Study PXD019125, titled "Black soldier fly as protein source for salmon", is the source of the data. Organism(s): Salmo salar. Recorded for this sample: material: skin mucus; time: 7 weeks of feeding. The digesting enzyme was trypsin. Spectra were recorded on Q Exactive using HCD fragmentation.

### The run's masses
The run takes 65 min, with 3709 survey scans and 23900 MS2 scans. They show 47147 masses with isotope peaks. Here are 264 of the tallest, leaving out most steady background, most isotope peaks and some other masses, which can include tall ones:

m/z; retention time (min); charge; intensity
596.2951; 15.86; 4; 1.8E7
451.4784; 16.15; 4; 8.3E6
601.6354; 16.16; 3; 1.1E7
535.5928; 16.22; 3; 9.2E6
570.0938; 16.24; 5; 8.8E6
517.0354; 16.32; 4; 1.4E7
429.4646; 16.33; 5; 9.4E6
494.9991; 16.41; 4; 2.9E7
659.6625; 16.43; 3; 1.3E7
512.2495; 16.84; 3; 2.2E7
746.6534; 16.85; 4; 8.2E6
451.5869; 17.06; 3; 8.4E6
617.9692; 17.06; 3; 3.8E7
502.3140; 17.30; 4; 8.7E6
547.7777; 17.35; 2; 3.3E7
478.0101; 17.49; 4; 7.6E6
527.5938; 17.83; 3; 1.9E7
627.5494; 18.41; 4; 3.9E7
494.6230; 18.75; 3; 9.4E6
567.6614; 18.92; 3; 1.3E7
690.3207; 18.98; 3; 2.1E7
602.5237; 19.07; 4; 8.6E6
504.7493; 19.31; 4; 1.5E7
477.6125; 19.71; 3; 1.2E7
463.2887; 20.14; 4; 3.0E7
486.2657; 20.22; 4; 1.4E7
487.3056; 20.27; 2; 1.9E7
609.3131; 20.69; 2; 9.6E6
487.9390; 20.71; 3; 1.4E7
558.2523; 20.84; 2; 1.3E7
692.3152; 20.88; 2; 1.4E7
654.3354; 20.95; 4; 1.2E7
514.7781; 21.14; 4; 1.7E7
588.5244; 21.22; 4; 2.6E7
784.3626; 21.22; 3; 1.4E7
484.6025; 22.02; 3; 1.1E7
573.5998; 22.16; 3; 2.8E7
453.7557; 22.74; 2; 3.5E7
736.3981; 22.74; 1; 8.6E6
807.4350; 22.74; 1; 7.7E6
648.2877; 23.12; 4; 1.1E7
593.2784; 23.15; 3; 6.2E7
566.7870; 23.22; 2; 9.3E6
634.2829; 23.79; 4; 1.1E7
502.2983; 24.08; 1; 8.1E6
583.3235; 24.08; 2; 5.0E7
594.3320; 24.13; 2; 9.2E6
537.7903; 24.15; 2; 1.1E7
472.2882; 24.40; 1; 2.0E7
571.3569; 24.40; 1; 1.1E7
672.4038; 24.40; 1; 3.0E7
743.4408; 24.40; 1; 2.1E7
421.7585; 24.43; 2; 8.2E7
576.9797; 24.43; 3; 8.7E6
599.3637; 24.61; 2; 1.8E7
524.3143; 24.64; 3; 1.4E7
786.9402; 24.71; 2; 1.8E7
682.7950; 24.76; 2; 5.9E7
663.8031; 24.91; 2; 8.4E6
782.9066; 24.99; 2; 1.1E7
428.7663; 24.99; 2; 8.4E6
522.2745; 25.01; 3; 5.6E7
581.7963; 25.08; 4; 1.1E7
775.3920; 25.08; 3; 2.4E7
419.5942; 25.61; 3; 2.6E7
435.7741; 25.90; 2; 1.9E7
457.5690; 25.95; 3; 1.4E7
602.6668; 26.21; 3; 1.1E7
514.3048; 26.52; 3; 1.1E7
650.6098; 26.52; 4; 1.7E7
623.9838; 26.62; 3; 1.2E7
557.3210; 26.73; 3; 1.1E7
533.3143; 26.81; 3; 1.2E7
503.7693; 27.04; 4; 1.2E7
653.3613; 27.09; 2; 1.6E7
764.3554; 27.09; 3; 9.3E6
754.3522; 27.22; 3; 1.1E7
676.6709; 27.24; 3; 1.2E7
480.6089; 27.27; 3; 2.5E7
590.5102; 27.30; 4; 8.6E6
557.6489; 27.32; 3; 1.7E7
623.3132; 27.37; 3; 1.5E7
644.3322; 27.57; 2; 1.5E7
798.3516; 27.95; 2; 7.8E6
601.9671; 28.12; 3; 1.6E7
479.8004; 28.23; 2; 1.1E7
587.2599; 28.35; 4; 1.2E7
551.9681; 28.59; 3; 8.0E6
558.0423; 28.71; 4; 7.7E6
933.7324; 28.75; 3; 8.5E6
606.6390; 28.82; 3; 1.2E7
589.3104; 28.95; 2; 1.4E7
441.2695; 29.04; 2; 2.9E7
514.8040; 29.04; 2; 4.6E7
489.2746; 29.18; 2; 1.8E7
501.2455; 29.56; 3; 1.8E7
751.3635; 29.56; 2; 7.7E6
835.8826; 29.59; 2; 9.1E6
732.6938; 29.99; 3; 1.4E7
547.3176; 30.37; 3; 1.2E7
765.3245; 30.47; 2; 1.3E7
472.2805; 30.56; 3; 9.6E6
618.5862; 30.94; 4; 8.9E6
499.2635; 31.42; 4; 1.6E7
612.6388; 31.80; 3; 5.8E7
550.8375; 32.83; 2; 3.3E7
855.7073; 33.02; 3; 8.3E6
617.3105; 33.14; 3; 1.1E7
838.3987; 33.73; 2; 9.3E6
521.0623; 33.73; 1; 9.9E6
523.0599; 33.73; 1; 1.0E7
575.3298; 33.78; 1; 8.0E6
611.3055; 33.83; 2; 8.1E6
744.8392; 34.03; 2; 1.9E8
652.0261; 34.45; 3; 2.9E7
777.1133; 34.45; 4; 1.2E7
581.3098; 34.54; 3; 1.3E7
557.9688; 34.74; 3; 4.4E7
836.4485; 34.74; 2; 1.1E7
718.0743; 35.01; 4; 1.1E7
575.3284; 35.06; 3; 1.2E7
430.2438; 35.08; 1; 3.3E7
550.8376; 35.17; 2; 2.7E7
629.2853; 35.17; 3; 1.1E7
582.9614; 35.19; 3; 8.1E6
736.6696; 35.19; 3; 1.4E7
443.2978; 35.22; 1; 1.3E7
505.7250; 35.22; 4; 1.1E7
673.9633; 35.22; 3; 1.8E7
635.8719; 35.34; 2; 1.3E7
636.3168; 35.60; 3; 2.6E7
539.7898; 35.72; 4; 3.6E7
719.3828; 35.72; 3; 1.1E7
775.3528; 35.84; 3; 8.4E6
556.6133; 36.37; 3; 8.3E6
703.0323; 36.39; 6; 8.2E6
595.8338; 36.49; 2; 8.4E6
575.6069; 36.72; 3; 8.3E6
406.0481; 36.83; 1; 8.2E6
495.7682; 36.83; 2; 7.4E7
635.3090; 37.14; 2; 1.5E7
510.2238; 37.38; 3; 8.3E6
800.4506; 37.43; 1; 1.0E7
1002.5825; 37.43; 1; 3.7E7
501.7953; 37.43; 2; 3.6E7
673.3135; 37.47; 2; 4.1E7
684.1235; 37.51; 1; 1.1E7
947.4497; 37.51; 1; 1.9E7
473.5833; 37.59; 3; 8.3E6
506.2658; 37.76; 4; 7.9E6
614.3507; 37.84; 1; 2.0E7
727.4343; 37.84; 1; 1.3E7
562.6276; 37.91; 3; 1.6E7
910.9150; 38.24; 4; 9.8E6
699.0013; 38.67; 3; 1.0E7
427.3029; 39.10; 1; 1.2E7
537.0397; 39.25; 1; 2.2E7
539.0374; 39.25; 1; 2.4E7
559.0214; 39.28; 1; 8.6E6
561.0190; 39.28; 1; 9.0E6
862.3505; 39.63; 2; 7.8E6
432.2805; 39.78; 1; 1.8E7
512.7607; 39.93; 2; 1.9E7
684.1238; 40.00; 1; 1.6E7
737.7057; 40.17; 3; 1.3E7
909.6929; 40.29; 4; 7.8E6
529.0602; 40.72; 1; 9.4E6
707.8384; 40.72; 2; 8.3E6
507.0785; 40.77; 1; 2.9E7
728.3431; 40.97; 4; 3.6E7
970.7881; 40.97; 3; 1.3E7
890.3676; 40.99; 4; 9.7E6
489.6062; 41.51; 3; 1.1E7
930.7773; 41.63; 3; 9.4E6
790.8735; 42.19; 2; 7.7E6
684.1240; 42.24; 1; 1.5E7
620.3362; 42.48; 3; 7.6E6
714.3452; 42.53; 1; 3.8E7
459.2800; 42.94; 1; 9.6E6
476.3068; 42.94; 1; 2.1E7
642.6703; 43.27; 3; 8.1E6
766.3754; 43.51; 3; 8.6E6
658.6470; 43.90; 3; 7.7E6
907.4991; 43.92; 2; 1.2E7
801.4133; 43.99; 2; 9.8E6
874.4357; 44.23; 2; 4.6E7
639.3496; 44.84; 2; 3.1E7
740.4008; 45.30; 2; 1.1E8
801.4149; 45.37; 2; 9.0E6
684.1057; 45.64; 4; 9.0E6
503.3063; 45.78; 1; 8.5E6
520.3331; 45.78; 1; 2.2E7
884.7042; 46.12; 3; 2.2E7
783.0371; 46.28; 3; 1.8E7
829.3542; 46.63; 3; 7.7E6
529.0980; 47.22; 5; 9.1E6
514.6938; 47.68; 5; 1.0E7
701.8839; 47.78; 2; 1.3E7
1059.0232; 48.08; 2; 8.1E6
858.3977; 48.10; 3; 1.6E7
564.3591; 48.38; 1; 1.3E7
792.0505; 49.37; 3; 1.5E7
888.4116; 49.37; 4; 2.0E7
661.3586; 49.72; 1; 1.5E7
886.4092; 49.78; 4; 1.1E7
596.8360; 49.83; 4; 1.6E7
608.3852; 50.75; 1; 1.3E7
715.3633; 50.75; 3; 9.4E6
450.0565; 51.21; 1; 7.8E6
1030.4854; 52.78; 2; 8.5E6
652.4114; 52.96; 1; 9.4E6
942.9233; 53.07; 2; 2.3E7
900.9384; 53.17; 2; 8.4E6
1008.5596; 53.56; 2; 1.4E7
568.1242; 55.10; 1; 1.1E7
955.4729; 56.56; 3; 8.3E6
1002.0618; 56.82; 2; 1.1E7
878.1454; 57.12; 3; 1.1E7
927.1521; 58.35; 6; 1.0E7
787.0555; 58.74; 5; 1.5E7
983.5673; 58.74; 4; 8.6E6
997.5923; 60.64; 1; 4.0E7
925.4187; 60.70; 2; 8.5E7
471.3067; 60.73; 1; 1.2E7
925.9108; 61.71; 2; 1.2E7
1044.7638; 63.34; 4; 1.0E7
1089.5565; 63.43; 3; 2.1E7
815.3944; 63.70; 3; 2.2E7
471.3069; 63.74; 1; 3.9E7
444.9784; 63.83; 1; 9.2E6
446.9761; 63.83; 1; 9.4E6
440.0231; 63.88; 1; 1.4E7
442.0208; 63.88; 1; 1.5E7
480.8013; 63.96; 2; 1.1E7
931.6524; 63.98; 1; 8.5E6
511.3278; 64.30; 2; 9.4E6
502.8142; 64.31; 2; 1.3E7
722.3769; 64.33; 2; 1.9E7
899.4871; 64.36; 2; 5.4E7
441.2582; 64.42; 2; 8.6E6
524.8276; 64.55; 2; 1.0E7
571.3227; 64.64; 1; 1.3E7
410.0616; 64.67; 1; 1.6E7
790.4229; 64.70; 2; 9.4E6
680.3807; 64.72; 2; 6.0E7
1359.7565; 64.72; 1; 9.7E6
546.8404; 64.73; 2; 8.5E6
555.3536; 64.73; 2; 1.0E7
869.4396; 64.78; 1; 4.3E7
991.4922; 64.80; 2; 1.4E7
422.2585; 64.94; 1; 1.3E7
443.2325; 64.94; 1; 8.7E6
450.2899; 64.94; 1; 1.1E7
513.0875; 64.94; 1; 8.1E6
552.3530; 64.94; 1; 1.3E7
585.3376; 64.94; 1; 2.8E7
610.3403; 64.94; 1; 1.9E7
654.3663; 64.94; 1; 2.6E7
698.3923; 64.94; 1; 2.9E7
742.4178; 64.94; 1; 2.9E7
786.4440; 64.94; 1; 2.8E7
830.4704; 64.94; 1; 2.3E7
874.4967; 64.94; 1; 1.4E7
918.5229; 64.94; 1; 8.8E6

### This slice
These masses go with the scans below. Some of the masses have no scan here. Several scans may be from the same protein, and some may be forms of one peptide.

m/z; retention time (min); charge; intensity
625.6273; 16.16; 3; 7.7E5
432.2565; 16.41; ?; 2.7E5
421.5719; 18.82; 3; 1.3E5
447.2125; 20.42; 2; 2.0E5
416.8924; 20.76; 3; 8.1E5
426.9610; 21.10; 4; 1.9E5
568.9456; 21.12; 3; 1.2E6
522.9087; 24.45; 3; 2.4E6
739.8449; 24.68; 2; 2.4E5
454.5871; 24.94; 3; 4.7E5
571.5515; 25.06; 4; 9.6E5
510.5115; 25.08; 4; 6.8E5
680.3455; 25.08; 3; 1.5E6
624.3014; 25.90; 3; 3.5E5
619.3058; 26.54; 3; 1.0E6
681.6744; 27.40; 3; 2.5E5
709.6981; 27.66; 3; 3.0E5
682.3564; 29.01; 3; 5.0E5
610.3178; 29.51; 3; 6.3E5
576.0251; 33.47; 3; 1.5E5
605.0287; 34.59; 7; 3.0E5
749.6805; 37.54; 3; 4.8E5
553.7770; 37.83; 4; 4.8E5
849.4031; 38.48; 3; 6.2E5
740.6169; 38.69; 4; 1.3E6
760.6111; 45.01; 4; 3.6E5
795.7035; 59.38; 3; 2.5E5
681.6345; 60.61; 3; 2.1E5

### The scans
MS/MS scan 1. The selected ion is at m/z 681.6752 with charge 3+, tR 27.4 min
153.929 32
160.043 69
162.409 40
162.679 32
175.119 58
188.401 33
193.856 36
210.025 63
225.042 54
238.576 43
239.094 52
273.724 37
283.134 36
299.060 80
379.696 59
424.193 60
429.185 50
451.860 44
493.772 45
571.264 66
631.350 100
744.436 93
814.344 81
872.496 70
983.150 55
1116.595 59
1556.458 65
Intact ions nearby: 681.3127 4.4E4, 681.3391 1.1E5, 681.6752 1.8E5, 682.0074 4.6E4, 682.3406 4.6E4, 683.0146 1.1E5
Assignments: 175.119 is y1; 631.350 is y5; 744.436 is y6; 872.496 is y7; 424.193 is b4; 571.264 is b5; 814.344 is b7
Best candidate: HSQAFDQLNEQLEQAKR picked at isotope +1 [0.90]
Source protein: Myosin-9 (LOC100380669, A0A1S3S3W2)

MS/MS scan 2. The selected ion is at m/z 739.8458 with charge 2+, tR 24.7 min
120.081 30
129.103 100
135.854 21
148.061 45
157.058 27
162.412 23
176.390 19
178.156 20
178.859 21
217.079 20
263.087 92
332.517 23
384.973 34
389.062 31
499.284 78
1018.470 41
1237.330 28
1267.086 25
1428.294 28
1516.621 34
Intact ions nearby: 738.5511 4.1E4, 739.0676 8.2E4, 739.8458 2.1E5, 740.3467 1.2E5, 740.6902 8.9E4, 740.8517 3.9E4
Assignments: 148.061 is y1; 263.087 is y2; 499.284 is b5; 1018.470 is b10
Best candidate: DGKVVSESSEVVDE [0.90]
Source protein: Keratin, type II cytoskeletal 8 (LOC106566973, A0A1S3LJL5) (or a close relative)

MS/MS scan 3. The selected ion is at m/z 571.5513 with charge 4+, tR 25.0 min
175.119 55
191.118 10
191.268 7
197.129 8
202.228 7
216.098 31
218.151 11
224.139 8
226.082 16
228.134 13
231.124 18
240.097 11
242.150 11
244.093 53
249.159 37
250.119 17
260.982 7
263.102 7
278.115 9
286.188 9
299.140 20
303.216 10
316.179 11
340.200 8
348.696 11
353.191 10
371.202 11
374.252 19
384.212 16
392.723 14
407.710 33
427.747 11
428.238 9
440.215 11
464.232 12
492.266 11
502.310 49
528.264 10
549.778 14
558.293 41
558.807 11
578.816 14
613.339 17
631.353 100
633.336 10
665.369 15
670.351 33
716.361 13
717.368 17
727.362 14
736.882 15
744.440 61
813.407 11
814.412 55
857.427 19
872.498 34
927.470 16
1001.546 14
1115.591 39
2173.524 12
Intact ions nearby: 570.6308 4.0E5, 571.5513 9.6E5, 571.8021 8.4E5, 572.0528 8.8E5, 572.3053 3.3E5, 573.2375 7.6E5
Assignments: 175.119 is y1; 303.216 is y2; 374.252 is y3; 502.310 is y4; 631.353 is y5; 316.179 is y5++; 744.440 is y6; 872.498 is y7; 1001.546 is y8; 1115.591 is y9; 558.293 is y9++; 665.369 is b6; 927.470 is b8; 464.232 is b8++; 528.264 is b9++; 286.188 is y2-NH3; 613.339 is y5-H2O; 427.747 is y7-H2O++; 428.238 is y7-NH3++; 492.266 is y8-H2O++; 549.778 is y9-NH3++; 670.351 is y11-NH3++; 727.362 is y12-H2O++; 216.098 is internal SQ; 228.134 is internal LN; 242.150 is internal QL; 244.093 is internal DQ; 263.102 is internal FD; 353.191 is internal KHS
Best candidate: LKHSQAFDQLNEQLEQAKR [0.99]
Source protein: Myosin-9 (LOC100380669, A0A1S3S3W2)

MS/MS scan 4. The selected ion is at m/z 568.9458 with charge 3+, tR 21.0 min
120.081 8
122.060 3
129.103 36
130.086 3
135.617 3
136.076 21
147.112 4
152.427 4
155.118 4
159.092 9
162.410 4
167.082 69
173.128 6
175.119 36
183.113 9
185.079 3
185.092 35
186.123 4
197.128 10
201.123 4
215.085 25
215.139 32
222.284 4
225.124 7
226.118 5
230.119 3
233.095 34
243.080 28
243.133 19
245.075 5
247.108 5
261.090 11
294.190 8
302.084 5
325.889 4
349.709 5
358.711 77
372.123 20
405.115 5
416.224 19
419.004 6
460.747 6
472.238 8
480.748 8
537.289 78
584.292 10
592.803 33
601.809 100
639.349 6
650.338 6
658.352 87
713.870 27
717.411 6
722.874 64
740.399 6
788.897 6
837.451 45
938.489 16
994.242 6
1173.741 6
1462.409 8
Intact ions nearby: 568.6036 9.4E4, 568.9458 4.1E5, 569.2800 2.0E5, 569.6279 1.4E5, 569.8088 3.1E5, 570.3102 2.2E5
Assignments: 175.119 is y1; 294.190 is y4++; 358.711 is y5++; 416.224 is y6++; 480.748 is y7++; 537.289 is y8++; 601.809 is y9++; 658.352 is y10++; 722.874 is y11++; 261.090 is b2; 349.709 is y5-H2O++; 592.803 is y9-H2O++; 713.870 is y11-H2O++; 243.080 is b2-H2O; 372.123 is b3-H2O; 233.095 is a2; 215.139 is internal EL-CO; 225.124 is internal EL-H2O; 243.133 is internal EL; 245.075 is internal ED
Best candidate: EMELELEDERKQR [0.99]
Source protein: Myosin-9 (LOC100380669, A0A1S3S3W2)

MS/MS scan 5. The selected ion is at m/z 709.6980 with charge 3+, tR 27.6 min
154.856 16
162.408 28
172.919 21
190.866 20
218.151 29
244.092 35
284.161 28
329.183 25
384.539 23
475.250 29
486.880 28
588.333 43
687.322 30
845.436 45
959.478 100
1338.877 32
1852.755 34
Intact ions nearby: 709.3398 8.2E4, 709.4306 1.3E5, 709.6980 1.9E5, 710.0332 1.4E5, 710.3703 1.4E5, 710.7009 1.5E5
Relative to scan 3, the neutral mass is about 156.10 Da lighter. Moved by the same mass: scan 3's y3 to 218.151 (y2 here), y5 to 475.250 (y4 here), y6 to 588.333 (y5 here), y8 to 845.436 (y7 here), y9 to 959.478 (y8 here).
Assignments: 218.151 is y2; 475.250 is y4; 588.333 is y5; 845.436 is y7; 959.478 is y8; 329.183 is y3-NH3; 244.092 is internal DQ
Best candidate: LKHSQAFDQLNEQLEQAK [0.90]
Source protein: Myosin-9 (LOC100380669, A0A1S3S3W2)

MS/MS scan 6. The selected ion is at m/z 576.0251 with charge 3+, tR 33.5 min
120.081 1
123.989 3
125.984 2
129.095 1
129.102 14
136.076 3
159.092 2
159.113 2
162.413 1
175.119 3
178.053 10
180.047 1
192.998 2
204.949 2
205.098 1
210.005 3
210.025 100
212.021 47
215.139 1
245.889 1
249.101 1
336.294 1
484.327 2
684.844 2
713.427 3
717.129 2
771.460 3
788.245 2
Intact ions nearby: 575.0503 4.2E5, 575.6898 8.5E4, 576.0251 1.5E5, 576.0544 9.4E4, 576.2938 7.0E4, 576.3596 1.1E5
Assignments: 175.119 is y1; 484.327 is y4; 713.427 is y6; 771.460 is b7
Best candidate: MRSVLIALKQTPLVR picked at isotope +1 [0.70]; or anything else [0.30]
Source protein: Clathrin light chain (LOC106604106, A0A1S3RQJ5), if the peptide is right

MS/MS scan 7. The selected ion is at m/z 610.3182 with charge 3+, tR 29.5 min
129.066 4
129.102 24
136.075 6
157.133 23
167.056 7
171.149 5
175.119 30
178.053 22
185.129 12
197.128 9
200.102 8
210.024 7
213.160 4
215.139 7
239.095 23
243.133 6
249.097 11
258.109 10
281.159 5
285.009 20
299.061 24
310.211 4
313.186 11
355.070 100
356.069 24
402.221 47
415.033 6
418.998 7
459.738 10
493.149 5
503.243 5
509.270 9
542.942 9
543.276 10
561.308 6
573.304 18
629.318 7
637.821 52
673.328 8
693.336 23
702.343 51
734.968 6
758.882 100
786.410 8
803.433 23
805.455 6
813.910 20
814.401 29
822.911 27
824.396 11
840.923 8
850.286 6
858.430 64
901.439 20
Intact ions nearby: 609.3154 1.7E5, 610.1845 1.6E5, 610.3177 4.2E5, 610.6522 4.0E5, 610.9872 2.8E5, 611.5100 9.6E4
Assignments: 175.119 is y1; 561.308 is y4; 281.159 is y4++; 803.433 is y6; 402.221 is y6++; 459.738 is y7++; 509.270 is y8++; 573.304 is y9++; 637.821 is y10++; 702.343 is y11++; 758.882 is y12++; 822.911 is y13++; 858.430 is y14++; 185.129 is b2; 313.186 is b3; 673.328 is y5-NH3; 786.410 is y6-NH3; 901.439 is y7-NH3; 693.336 is y11-H2O++; 813.910 is y13-H2O++; 814.401 is y13-NH3++; 157.133 is a2; 200.102 is internal AQ; 215.139 is internal LE-CO; 243.133 is internal LE; 258.109 is internal EQ
Best candidate: IAQLEEQVDIETRER [0.99]
Source protein: Myosin-9 (LOC100380669, A0A1S3S3W2)

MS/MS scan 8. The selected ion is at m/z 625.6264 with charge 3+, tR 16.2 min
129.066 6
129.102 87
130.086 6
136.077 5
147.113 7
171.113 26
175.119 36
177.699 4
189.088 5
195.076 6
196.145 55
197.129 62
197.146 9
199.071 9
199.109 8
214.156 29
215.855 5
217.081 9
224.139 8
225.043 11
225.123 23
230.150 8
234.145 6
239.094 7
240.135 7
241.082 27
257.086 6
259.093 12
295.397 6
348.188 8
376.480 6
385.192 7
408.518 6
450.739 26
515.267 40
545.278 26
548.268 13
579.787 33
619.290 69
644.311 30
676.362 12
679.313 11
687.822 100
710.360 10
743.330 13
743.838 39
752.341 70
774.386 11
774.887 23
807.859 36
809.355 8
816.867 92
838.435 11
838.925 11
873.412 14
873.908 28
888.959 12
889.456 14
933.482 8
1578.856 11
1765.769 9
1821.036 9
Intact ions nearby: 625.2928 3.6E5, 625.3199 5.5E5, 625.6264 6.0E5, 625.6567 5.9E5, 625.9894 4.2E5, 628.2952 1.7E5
Assignments: 175.119 is y1; 545.278 is y5; 450.739 is y8++; 515.267 is y9++; 579.787 is y10++; 644.311 is y11++; 687.822 is y12++; 752.341 is y13++; 816.867 is y14++; 873.412 is y15++; 679.313 is y12-NH3++; 743.330 is y13-H2O++; 743.838 is y13-NH3++; 807.859 is y14-H2O++; 224.139 is b2-H2O; 225.123 is b2-NH3; 214.156 is a2; 619.290 is parent-H2O+++; 189.088 is internal ES-CO; 199.071 is internal ES-H2O; 217.081 is internal ES; 241.082 is internal EE-H2O; 259.093 is internal EE; 873.908 is y15++ 13C
Best candidate: QLEESEEEAQRANANR picked at isotope +1 [0.99]
Source protein: Myosin-9 (LOC100380669, A0A1S3S3W2)

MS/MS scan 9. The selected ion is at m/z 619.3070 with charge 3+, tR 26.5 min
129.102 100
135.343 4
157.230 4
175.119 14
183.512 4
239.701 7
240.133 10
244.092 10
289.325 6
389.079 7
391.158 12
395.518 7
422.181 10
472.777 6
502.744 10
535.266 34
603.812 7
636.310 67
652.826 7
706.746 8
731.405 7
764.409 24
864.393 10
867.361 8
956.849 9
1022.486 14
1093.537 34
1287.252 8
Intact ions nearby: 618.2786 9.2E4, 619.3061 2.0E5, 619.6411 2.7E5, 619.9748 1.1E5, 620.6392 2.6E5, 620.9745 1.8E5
Assignments: 175.119 is y1; 422.181 is y3; 535.266 is y4; 636.310 is y5; 764.409 is y6; 1022.486 is y8; 1093.537 is y9; 603.812 is y10++; 502.744 is y8-H2O++; 244.092 is internal DQ
Best candidate: KFDQMLAEEKTISC[Carbamidomethyl]R [0.99]
Source protein: Myosin-9 (LOC100380669, A0A1S3S3W2)

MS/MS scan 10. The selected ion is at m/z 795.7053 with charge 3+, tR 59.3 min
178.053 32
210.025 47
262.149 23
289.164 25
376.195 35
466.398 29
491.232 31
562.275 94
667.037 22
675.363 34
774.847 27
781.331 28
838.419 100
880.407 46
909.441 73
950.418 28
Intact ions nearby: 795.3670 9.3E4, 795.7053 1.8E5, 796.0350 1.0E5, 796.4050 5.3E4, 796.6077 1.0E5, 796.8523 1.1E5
Assignments: 289.164 is y3; 376.195 is y4; 562.275 is y5; 675.363 is y6; 838.419 is y7; 909.441 is y8; 880.407 is b8; 491.232 is b9++
Best candidate: DRYSASSLTMESFAYLWSGGR picked at isotope +1 [0.90]
Source protein: Heterogeneous nuclear ribonucleoprotein U (LOC106608119, A0A1S3SAG0)

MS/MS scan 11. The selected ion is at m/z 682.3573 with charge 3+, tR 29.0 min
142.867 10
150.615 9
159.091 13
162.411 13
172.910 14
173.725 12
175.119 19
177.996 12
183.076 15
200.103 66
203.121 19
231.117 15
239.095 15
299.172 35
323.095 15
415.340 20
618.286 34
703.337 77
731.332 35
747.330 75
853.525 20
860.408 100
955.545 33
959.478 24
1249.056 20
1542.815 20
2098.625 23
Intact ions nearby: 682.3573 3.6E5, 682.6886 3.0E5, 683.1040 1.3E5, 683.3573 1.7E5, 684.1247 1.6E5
Assignments: 618.286 is y5; 747.330 is y6; 860.408 is y7; 959.478 is y8; 955.545 is b8; 1542.815 is b13
Best candidate: LKKIEEDVMVLEDQNNK [0.90]
Source protein: Myosin-9 (LOC100380669, A0A1S3S3W2)

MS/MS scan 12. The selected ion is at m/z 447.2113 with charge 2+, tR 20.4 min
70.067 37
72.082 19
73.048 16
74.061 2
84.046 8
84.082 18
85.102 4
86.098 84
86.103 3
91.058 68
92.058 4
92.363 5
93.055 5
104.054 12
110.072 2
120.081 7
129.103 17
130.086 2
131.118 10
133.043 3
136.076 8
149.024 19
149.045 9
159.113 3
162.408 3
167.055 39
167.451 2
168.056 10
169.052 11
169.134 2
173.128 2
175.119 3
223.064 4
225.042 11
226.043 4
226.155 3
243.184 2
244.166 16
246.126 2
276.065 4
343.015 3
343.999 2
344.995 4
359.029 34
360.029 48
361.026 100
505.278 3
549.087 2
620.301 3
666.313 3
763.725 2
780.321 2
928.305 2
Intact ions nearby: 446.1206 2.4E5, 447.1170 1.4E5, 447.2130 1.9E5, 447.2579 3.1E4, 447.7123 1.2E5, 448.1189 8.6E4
Assignments: 244.166 is y2; 505.278 is y4; 620.301 is y5; 780.321 is y6; 129.103 is y1-H2O; 130.086 is y1-NH3; 226.155 is y2-H2O; 246.126 is a2; 70.067 is P immonium; 84.082 is K-NH3 immonium; 86.098 is L/I immonium; 120.081 is F immonium; 133.043 is C(cam) immonium
Best candidate: LC[Carbamidomethyl]DFNPK [0.95]
Source protein: Clathrin light chain (LOC106604106, A0A1S3RQJ5)

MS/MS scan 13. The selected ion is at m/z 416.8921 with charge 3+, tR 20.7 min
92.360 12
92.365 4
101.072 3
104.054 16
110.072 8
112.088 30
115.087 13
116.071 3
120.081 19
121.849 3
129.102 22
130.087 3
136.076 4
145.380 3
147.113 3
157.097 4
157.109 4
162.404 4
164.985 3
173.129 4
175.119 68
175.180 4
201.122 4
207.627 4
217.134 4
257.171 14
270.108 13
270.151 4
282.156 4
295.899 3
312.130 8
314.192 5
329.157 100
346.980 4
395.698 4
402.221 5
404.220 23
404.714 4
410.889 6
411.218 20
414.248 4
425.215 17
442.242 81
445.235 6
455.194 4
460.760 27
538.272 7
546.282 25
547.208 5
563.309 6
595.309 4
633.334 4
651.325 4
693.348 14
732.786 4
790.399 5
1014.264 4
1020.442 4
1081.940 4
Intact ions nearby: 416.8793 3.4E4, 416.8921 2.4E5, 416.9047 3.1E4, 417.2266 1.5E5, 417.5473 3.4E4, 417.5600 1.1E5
Assignments: 175.119 is y1; 563.309 is y4; 282.156 is y4++; 404.220 is y6++; 460.760 is y7++; 329.157 is b3; 442.242 is b4; 270.151 is b5++; 157.109 is y1-H2O; 314.192 is y2-NH3; 445.235 is y3-NH3; 546.282 is y4-NH3; 693.348 is y5-NH3; 790.399 is y6-NH3; 538.272 is y9-NH3++; 312.130 is b3-NH3; 425.215 is b4-NH3; 414.248 is a4; 410.889 is parent-H2O+++; 411.218 is parent-NH3+++; 104.054 is M immonium; 112.088 is R-NH3 immonium; 120.081 is F immonium
Best candidate: RGDLPFTMRR [0.99]
Source protein: Myosin-9 (LOC100380669, A0A1S3S3W2)

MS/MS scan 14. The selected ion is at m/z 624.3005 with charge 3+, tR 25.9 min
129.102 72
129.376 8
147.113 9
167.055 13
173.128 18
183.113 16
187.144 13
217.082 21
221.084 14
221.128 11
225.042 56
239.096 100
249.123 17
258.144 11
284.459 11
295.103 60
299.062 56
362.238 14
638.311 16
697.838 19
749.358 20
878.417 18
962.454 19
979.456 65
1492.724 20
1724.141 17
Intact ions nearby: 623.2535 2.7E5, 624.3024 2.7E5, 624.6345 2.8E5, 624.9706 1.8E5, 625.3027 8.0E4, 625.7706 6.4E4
Assignments: 147.113 is y1; 362.238 is y3; 749.358 is y6; 878.417 is y7; 979.456 is y8; 697.838 is y12++; 129.102 is y1-H2O; 638.311 is y11-H2O++; 183.113 is b2-H2O; 173.128 is a2
Best candidate: ISEFTSNLTEEEEKSK [0.90]
Source protein: Myosin-9 (LOC100380669, A0A1S3S3W2)

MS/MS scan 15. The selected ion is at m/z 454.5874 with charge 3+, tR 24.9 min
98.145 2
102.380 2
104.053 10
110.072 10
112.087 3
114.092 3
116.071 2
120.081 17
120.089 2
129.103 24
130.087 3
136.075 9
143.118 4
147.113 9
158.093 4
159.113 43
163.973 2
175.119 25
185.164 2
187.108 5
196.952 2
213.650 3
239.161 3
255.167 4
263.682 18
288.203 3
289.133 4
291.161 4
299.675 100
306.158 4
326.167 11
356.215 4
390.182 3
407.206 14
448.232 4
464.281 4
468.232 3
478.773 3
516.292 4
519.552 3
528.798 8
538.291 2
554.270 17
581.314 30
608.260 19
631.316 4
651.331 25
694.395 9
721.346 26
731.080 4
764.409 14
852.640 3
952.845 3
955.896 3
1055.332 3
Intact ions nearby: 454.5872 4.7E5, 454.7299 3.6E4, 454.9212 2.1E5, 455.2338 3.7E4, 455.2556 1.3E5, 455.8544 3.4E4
Assignments: 175.119 is y1; 306.158 is y2; 407.206 is y3; 554.270 is y4; 651.331 is y5; 326.167 is y5++; 764.409 is y6; 213.650 is b3++; 299.675 is b5++; 356.215 is b6++; 528.798 is b9++; 158.093 is y1-NH3; 289.133 is y2-NH3; 390.182 is y3-NH3; 581.314 is b5-NH3; 291.161 is b5-NH3++; 694.395 is b6-NH3; 104.053 is M immonium; 112.087 is R-NH3 immonium; 120.081 is F immonium
Best candidate: LRRGDLPFTMR [0.99]
Source protein: Myosin-9 (LOC100380669, A0A1S3S3W2)

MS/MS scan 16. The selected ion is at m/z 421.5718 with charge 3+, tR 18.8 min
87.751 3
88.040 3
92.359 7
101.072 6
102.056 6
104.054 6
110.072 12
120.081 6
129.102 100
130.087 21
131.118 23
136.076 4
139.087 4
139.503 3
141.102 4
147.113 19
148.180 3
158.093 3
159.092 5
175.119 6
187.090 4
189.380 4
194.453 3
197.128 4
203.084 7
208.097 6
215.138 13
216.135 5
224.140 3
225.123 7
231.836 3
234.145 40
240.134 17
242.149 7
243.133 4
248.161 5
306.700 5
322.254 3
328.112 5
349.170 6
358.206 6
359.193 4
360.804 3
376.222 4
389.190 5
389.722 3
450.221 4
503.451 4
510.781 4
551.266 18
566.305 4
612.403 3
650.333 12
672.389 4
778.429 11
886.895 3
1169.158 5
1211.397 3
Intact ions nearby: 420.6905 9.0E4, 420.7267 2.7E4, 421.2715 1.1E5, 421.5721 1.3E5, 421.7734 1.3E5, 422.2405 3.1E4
Assignments: 147.113 is y1; 234.145 is y2; 349.170 is y3; 450.221 is y4; 551.266 is y5; 650.333 is y6; 778.429 is y7; 389.722 is y7++; 510.781 is y9++; 242.149 is b2; 129.102 is y1-H2O; 130.087 is y1-NH3; 216.135 is y2-H2O; 224.140 is b2-H2O; 225.123 is b2-NH3; 88.040 is D immonium; 101.072 is Q immonium; 102.056 is E immonium
Best candidate: LQLEKVTTDSK picked at isotope +1 [0.99]
Source protein: Myosin-9 (LOC100380669, A0A1S3S3W2)

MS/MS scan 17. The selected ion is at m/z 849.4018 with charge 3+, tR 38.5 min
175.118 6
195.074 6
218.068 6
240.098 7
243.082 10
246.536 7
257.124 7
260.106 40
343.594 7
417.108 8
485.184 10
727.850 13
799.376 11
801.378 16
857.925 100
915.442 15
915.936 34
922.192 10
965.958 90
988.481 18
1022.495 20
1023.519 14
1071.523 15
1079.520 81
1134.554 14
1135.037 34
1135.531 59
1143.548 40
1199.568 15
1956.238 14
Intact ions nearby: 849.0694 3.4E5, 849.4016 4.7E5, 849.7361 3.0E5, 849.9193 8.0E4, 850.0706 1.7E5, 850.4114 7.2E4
Assignments: 175.118 is y1; 988.481 is y8; 801.378 is y13++; 857.925 is y14++; 915.442 is y15++; 965.958 is y16++; 1022.495 is y17++; 1079.520 is y18++; 1143.548 is y19++; 260.106 is b2; 1199.568 is y10-NH3; 727.850 is y12-H2O++; 1134.554 is y19-H2O++; 1135.037 is y19-NH3++; 243.082 is b2-NH3; 485.184 is b4-NH3; 257.124 is internal QQ; 915.936 is y15++ 13C; 1135.531 is y19-NH3++ 13C
Best candidate: MQQNITDLEQQLDEEEAARQR picked at isotope +1 [0.90]
Source protein: Myosin-9 (LOC100380669, A0A1S3S3W2)

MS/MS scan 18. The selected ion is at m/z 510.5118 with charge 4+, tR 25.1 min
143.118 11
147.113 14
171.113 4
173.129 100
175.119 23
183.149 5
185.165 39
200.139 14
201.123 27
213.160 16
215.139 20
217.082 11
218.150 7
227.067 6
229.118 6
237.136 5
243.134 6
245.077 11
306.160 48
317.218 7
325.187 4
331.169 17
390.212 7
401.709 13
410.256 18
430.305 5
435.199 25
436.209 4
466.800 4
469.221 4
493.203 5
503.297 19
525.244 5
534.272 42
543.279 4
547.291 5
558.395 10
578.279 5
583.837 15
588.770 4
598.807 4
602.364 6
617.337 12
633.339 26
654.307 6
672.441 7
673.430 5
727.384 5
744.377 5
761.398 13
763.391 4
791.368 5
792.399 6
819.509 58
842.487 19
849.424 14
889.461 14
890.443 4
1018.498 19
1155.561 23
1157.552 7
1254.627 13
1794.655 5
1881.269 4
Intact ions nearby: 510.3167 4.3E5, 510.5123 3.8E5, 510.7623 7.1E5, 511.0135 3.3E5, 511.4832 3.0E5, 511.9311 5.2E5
Assignments: 175.119 is y1; 306.160 is y2; 435.199 is y3; 534.272 is y4; 633.339 is y5; 761.398 is y6; 889.461 is y7; 1018.498 is y8; 1155.561 is y9; 578.279 is y9++; 1254.627 is y10; 727.384 is y12++; 849.424 is y14++; 213.160 is b2; 744.377 is y6-NH3; 185.165 is a2
Best candidate: VLEDEAKVHEQQVVEMR [0.99]
Source protein: Myosin-9 (LOC100380669, A0A1S3S3W2)

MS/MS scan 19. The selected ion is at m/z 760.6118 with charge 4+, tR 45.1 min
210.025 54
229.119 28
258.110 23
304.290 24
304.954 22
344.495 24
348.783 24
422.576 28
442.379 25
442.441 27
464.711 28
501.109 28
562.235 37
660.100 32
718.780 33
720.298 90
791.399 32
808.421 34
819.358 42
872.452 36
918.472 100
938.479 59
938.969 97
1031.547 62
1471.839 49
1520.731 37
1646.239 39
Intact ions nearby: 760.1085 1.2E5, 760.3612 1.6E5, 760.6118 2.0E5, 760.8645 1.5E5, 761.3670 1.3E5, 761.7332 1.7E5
Assignments: 918.472 is y7; 1031.547 is y8; 808.421 is y13++; 872.452 is y14++; 562.235 is b5; 720.298 is b7; 819.358 is b8
Best candidate: ASKDC[Carbamidomethyl]SAVESQMQDVQELLQEETRQK picked at isotope +2 [0.90]
Source protein: Myosin-9 (LOC100380669, A0A1S3S3W2)

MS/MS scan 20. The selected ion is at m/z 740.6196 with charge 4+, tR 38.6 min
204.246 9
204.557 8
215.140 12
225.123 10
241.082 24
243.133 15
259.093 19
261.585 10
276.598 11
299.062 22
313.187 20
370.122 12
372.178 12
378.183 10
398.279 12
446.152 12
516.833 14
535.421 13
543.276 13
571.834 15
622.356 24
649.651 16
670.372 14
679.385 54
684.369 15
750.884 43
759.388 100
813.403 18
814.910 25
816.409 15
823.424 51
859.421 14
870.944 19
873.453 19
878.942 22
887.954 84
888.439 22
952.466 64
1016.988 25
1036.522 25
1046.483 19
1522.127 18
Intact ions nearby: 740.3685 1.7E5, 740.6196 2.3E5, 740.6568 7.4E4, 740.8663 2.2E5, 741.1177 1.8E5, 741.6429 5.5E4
Assignments: 571.834 is y9++; 622.356 is y10++; 679.385 is y11++; 759.388 is y12++; 823.424 is y13++; 887.954 is y14++; 952.466 is y15++; 1016.988 is y16++; 313.187 is b3; 684.369 is b6; 813.403 is b7; 670.372 is y11-H2O++; 750.884 is y12-NH3++; 814.910 is y13-NH3++; 878.942 is y14-H2O++; 215.140 is internal LE-CO; 225.123 is internal LE-H2O; 241.082 is internal EE-H2O; 243.133 is internal LE; 259.093 is internal EE; 372.178 is internal LEE
Best candidate: IAQLEEELEEEQC[Carbamidomethyl]NTELVNDRLKR picked at isotope +1 [0.90]
Source protein: Myosin-9 (LOC100380669, A0A1S3S3W2)

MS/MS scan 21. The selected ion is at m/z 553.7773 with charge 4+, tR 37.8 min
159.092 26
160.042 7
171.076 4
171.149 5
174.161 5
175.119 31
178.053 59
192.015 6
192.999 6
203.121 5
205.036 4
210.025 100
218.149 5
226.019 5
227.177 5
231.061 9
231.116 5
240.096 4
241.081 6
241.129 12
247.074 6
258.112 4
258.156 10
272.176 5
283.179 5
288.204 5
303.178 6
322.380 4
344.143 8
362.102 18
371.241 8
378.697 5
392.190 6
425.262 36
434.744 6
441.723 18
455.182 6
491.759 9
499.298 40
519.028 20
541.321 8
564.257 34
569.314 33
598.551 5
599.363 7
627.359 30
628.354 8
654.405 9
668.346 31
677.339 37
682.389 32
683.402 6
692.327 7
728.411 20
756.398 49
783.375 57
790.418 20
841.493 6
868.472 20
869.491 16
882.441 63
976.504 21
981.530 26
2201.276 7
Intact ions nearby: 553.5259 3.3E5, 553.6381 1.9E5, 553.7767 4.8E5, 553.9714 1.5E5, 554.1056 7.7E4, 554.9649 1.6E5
Assignments: 175.119 is y1; 288.204 is y2; 425.262 is y3; 668.346 is y5; 783.375 is y6; 392.190 is y6++; 882.441 is y7; 441.723 is y7++; 258.156 is b2; 371.241 is b3; 499.298 is b4; 627.359 is b5; 756.398 is b6; 378.697 is b6++; 869.491 is b7; 241.129 is b2-NH3; 599.363 is a5; 841.493 is a7; 203.121 is internal MV-CO; 231.061 is internal DD; 231.116 is internal MV; 247.074 is internal DM; 344.143 is internal LDD; 362.102 is internal DDM
Best candidate: TRLQQELDDMVVDQDHLR picked at isotope +1 [0.99]
Source protein: Myosin-9 (LOC100380669, A0A1S3S3W2)

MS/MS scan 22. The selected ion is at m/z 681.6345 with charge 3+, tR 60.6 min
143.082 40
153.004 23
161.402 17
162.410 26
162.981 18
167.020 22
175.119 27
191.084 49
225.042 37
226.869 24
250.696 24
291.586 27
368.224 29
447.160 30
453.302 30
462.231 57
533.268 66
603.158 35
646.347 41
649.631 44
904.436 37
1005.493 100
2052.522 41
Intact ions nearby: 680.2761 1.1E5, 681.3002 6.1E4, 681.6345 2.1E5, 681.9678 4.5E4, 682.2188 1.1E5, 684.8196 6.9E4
Assignments: 175.119 is y1; 462.231 is y4; 533.268 is y5; 646.347 is y6; 904.436 is y8; 1005.493 is y9; 191.084 is a2
Best candidate: SMEADMIQMTEELASAER picked at isotope +1 [0.90]
Source protein: Myosin-9 (LOC100380669, A0A1S3S3W2)

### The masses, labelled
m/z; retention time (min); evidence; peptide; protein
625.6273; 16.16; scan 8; QLEESEEEAQRANANR picked at isotope +1; Myosin-9 (A0A1S3S3W2)
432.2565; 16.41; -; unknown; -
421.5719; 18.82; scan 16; LQLEKVTTDSK picked at isotope +1; Myosin-9 (A0A1S3S3W2)
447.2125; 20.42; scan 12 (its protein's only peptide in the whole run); LC[Carbamidomethyl]DFNPK; Clathrin light chain (A0A1S3RQJ5) (rests on one peptide)
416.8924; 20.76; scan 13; RGDLPFTMRR; Myosin-9 (A0A1S3S3W2)
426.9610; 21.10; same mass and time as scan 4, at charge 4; EMELELEDERKQR; Myosin-9 (A0A1S3S3W2)
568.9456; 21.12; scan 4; EMELELEDERKQR; Myosin-9 (A0A1S3S3W2)
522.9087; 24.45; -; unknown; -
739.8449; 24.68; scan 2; DGKVVSESSEVVDE; Keratin, type II cytoskeletal 8 (A0A1S3LJL5) (or a close relative)
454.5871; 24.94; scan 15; LRRGDLPFTMR; Myosin-9 (A0A1S3S3W2)
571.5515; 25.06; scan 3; LKHSQAFDQLNEQLEQAKR; Myosin-9 (A0A1S3S3W2)
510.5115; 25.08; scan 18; VLEDEAKVHEQQVVEMR; Myosin-9 (A0A1S3S3W2)
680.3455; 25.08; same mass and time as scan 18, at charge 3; VLEDEAKVHEQQVVEMR; Myosin-9 (A0A1S3S3W2)
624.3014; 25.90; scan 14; ISEFTSNLTEEEEKSK; Myosin-9 (A0A1S3S3W2)
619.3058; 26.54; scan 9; KFDQMLAEEKTISC[Carbamidomethyl]R; Myosin-9 (A0A1S3S3W2)
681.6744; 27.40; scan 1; HSQAFDQLNEQLEQAKR picked at isotope +1; Myosin-9 (A0A1S3S3W2)
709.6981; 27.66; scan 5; LKHSQAFDQLNEQLEQAK; Myosin-9 (A0A1S3S3W2)
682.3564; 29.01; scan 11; LKKIEEDVMVLEDQNNK; Myosin-9 (A0A1S3S3W2)
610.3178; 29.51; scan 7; IAQLEEQVDIETRER; Myosin-9 (A0A1S3S3W2)
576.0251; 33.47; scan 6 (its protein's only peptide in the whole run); MRSVLIALKQTPLVR picked at isotope +1 (uncertain); Clathrin light chain (A0A1S3RQJ5), if the peptide is right (rests on one peptide)
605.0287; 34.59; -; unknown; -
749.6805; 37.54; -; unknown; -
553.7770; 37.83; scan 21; TRLQQELDDMVVDQDHLR picked at isotope +1; Myosin-9 (A0A1S3S3W2)
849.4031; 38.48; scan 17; MQQNITDLEQQLDEEEAARQR picked at isotope +1; Myosin-9 (A0A1S3S3W2)
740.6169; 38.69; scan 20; IAQLEEELEEEQC[Carbamidomethyl]NTELVNDRLKR picked at isotope +1; Myosin-9 (A0A1S3S3W2)
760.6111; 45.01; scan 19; ASKDC[Carbamidomethyl]SAVESQMQDVQELLQEETRQK picked at isotope +2; Myosin-9 (A0A1S3S3W2)
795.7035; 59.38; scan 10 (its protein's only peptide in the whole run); DRYSASSLTMESFAYLWSGGR picked at isotope +1; Heterogeneous nuclear ribonucleoprotein U (A0A1S3SAG0) (rests on one peptide)
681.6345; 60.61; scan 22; SMEADMIQMTEELASAER picked at isotope +1; Myosin-9 (A0A1S3S3W2)

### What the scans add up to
- Scans 1, 3, 4, 5, 7, 8, 9, 11, 13, 14, 15, 16, 17, 18, 19, 20, 21 and 22: 18 peptides of Myosin-9 (LOC100380669, A0A1S3S3W2). These scans cover residues 945-993, 1005-1020, 1179-1214, 1303-1328, 1420-1437, 1449-1463, 1597-1609, 1681-1698, 1735-1758, 1820-1834, 1882-1897 and 1925-1936 of its 1961 residues.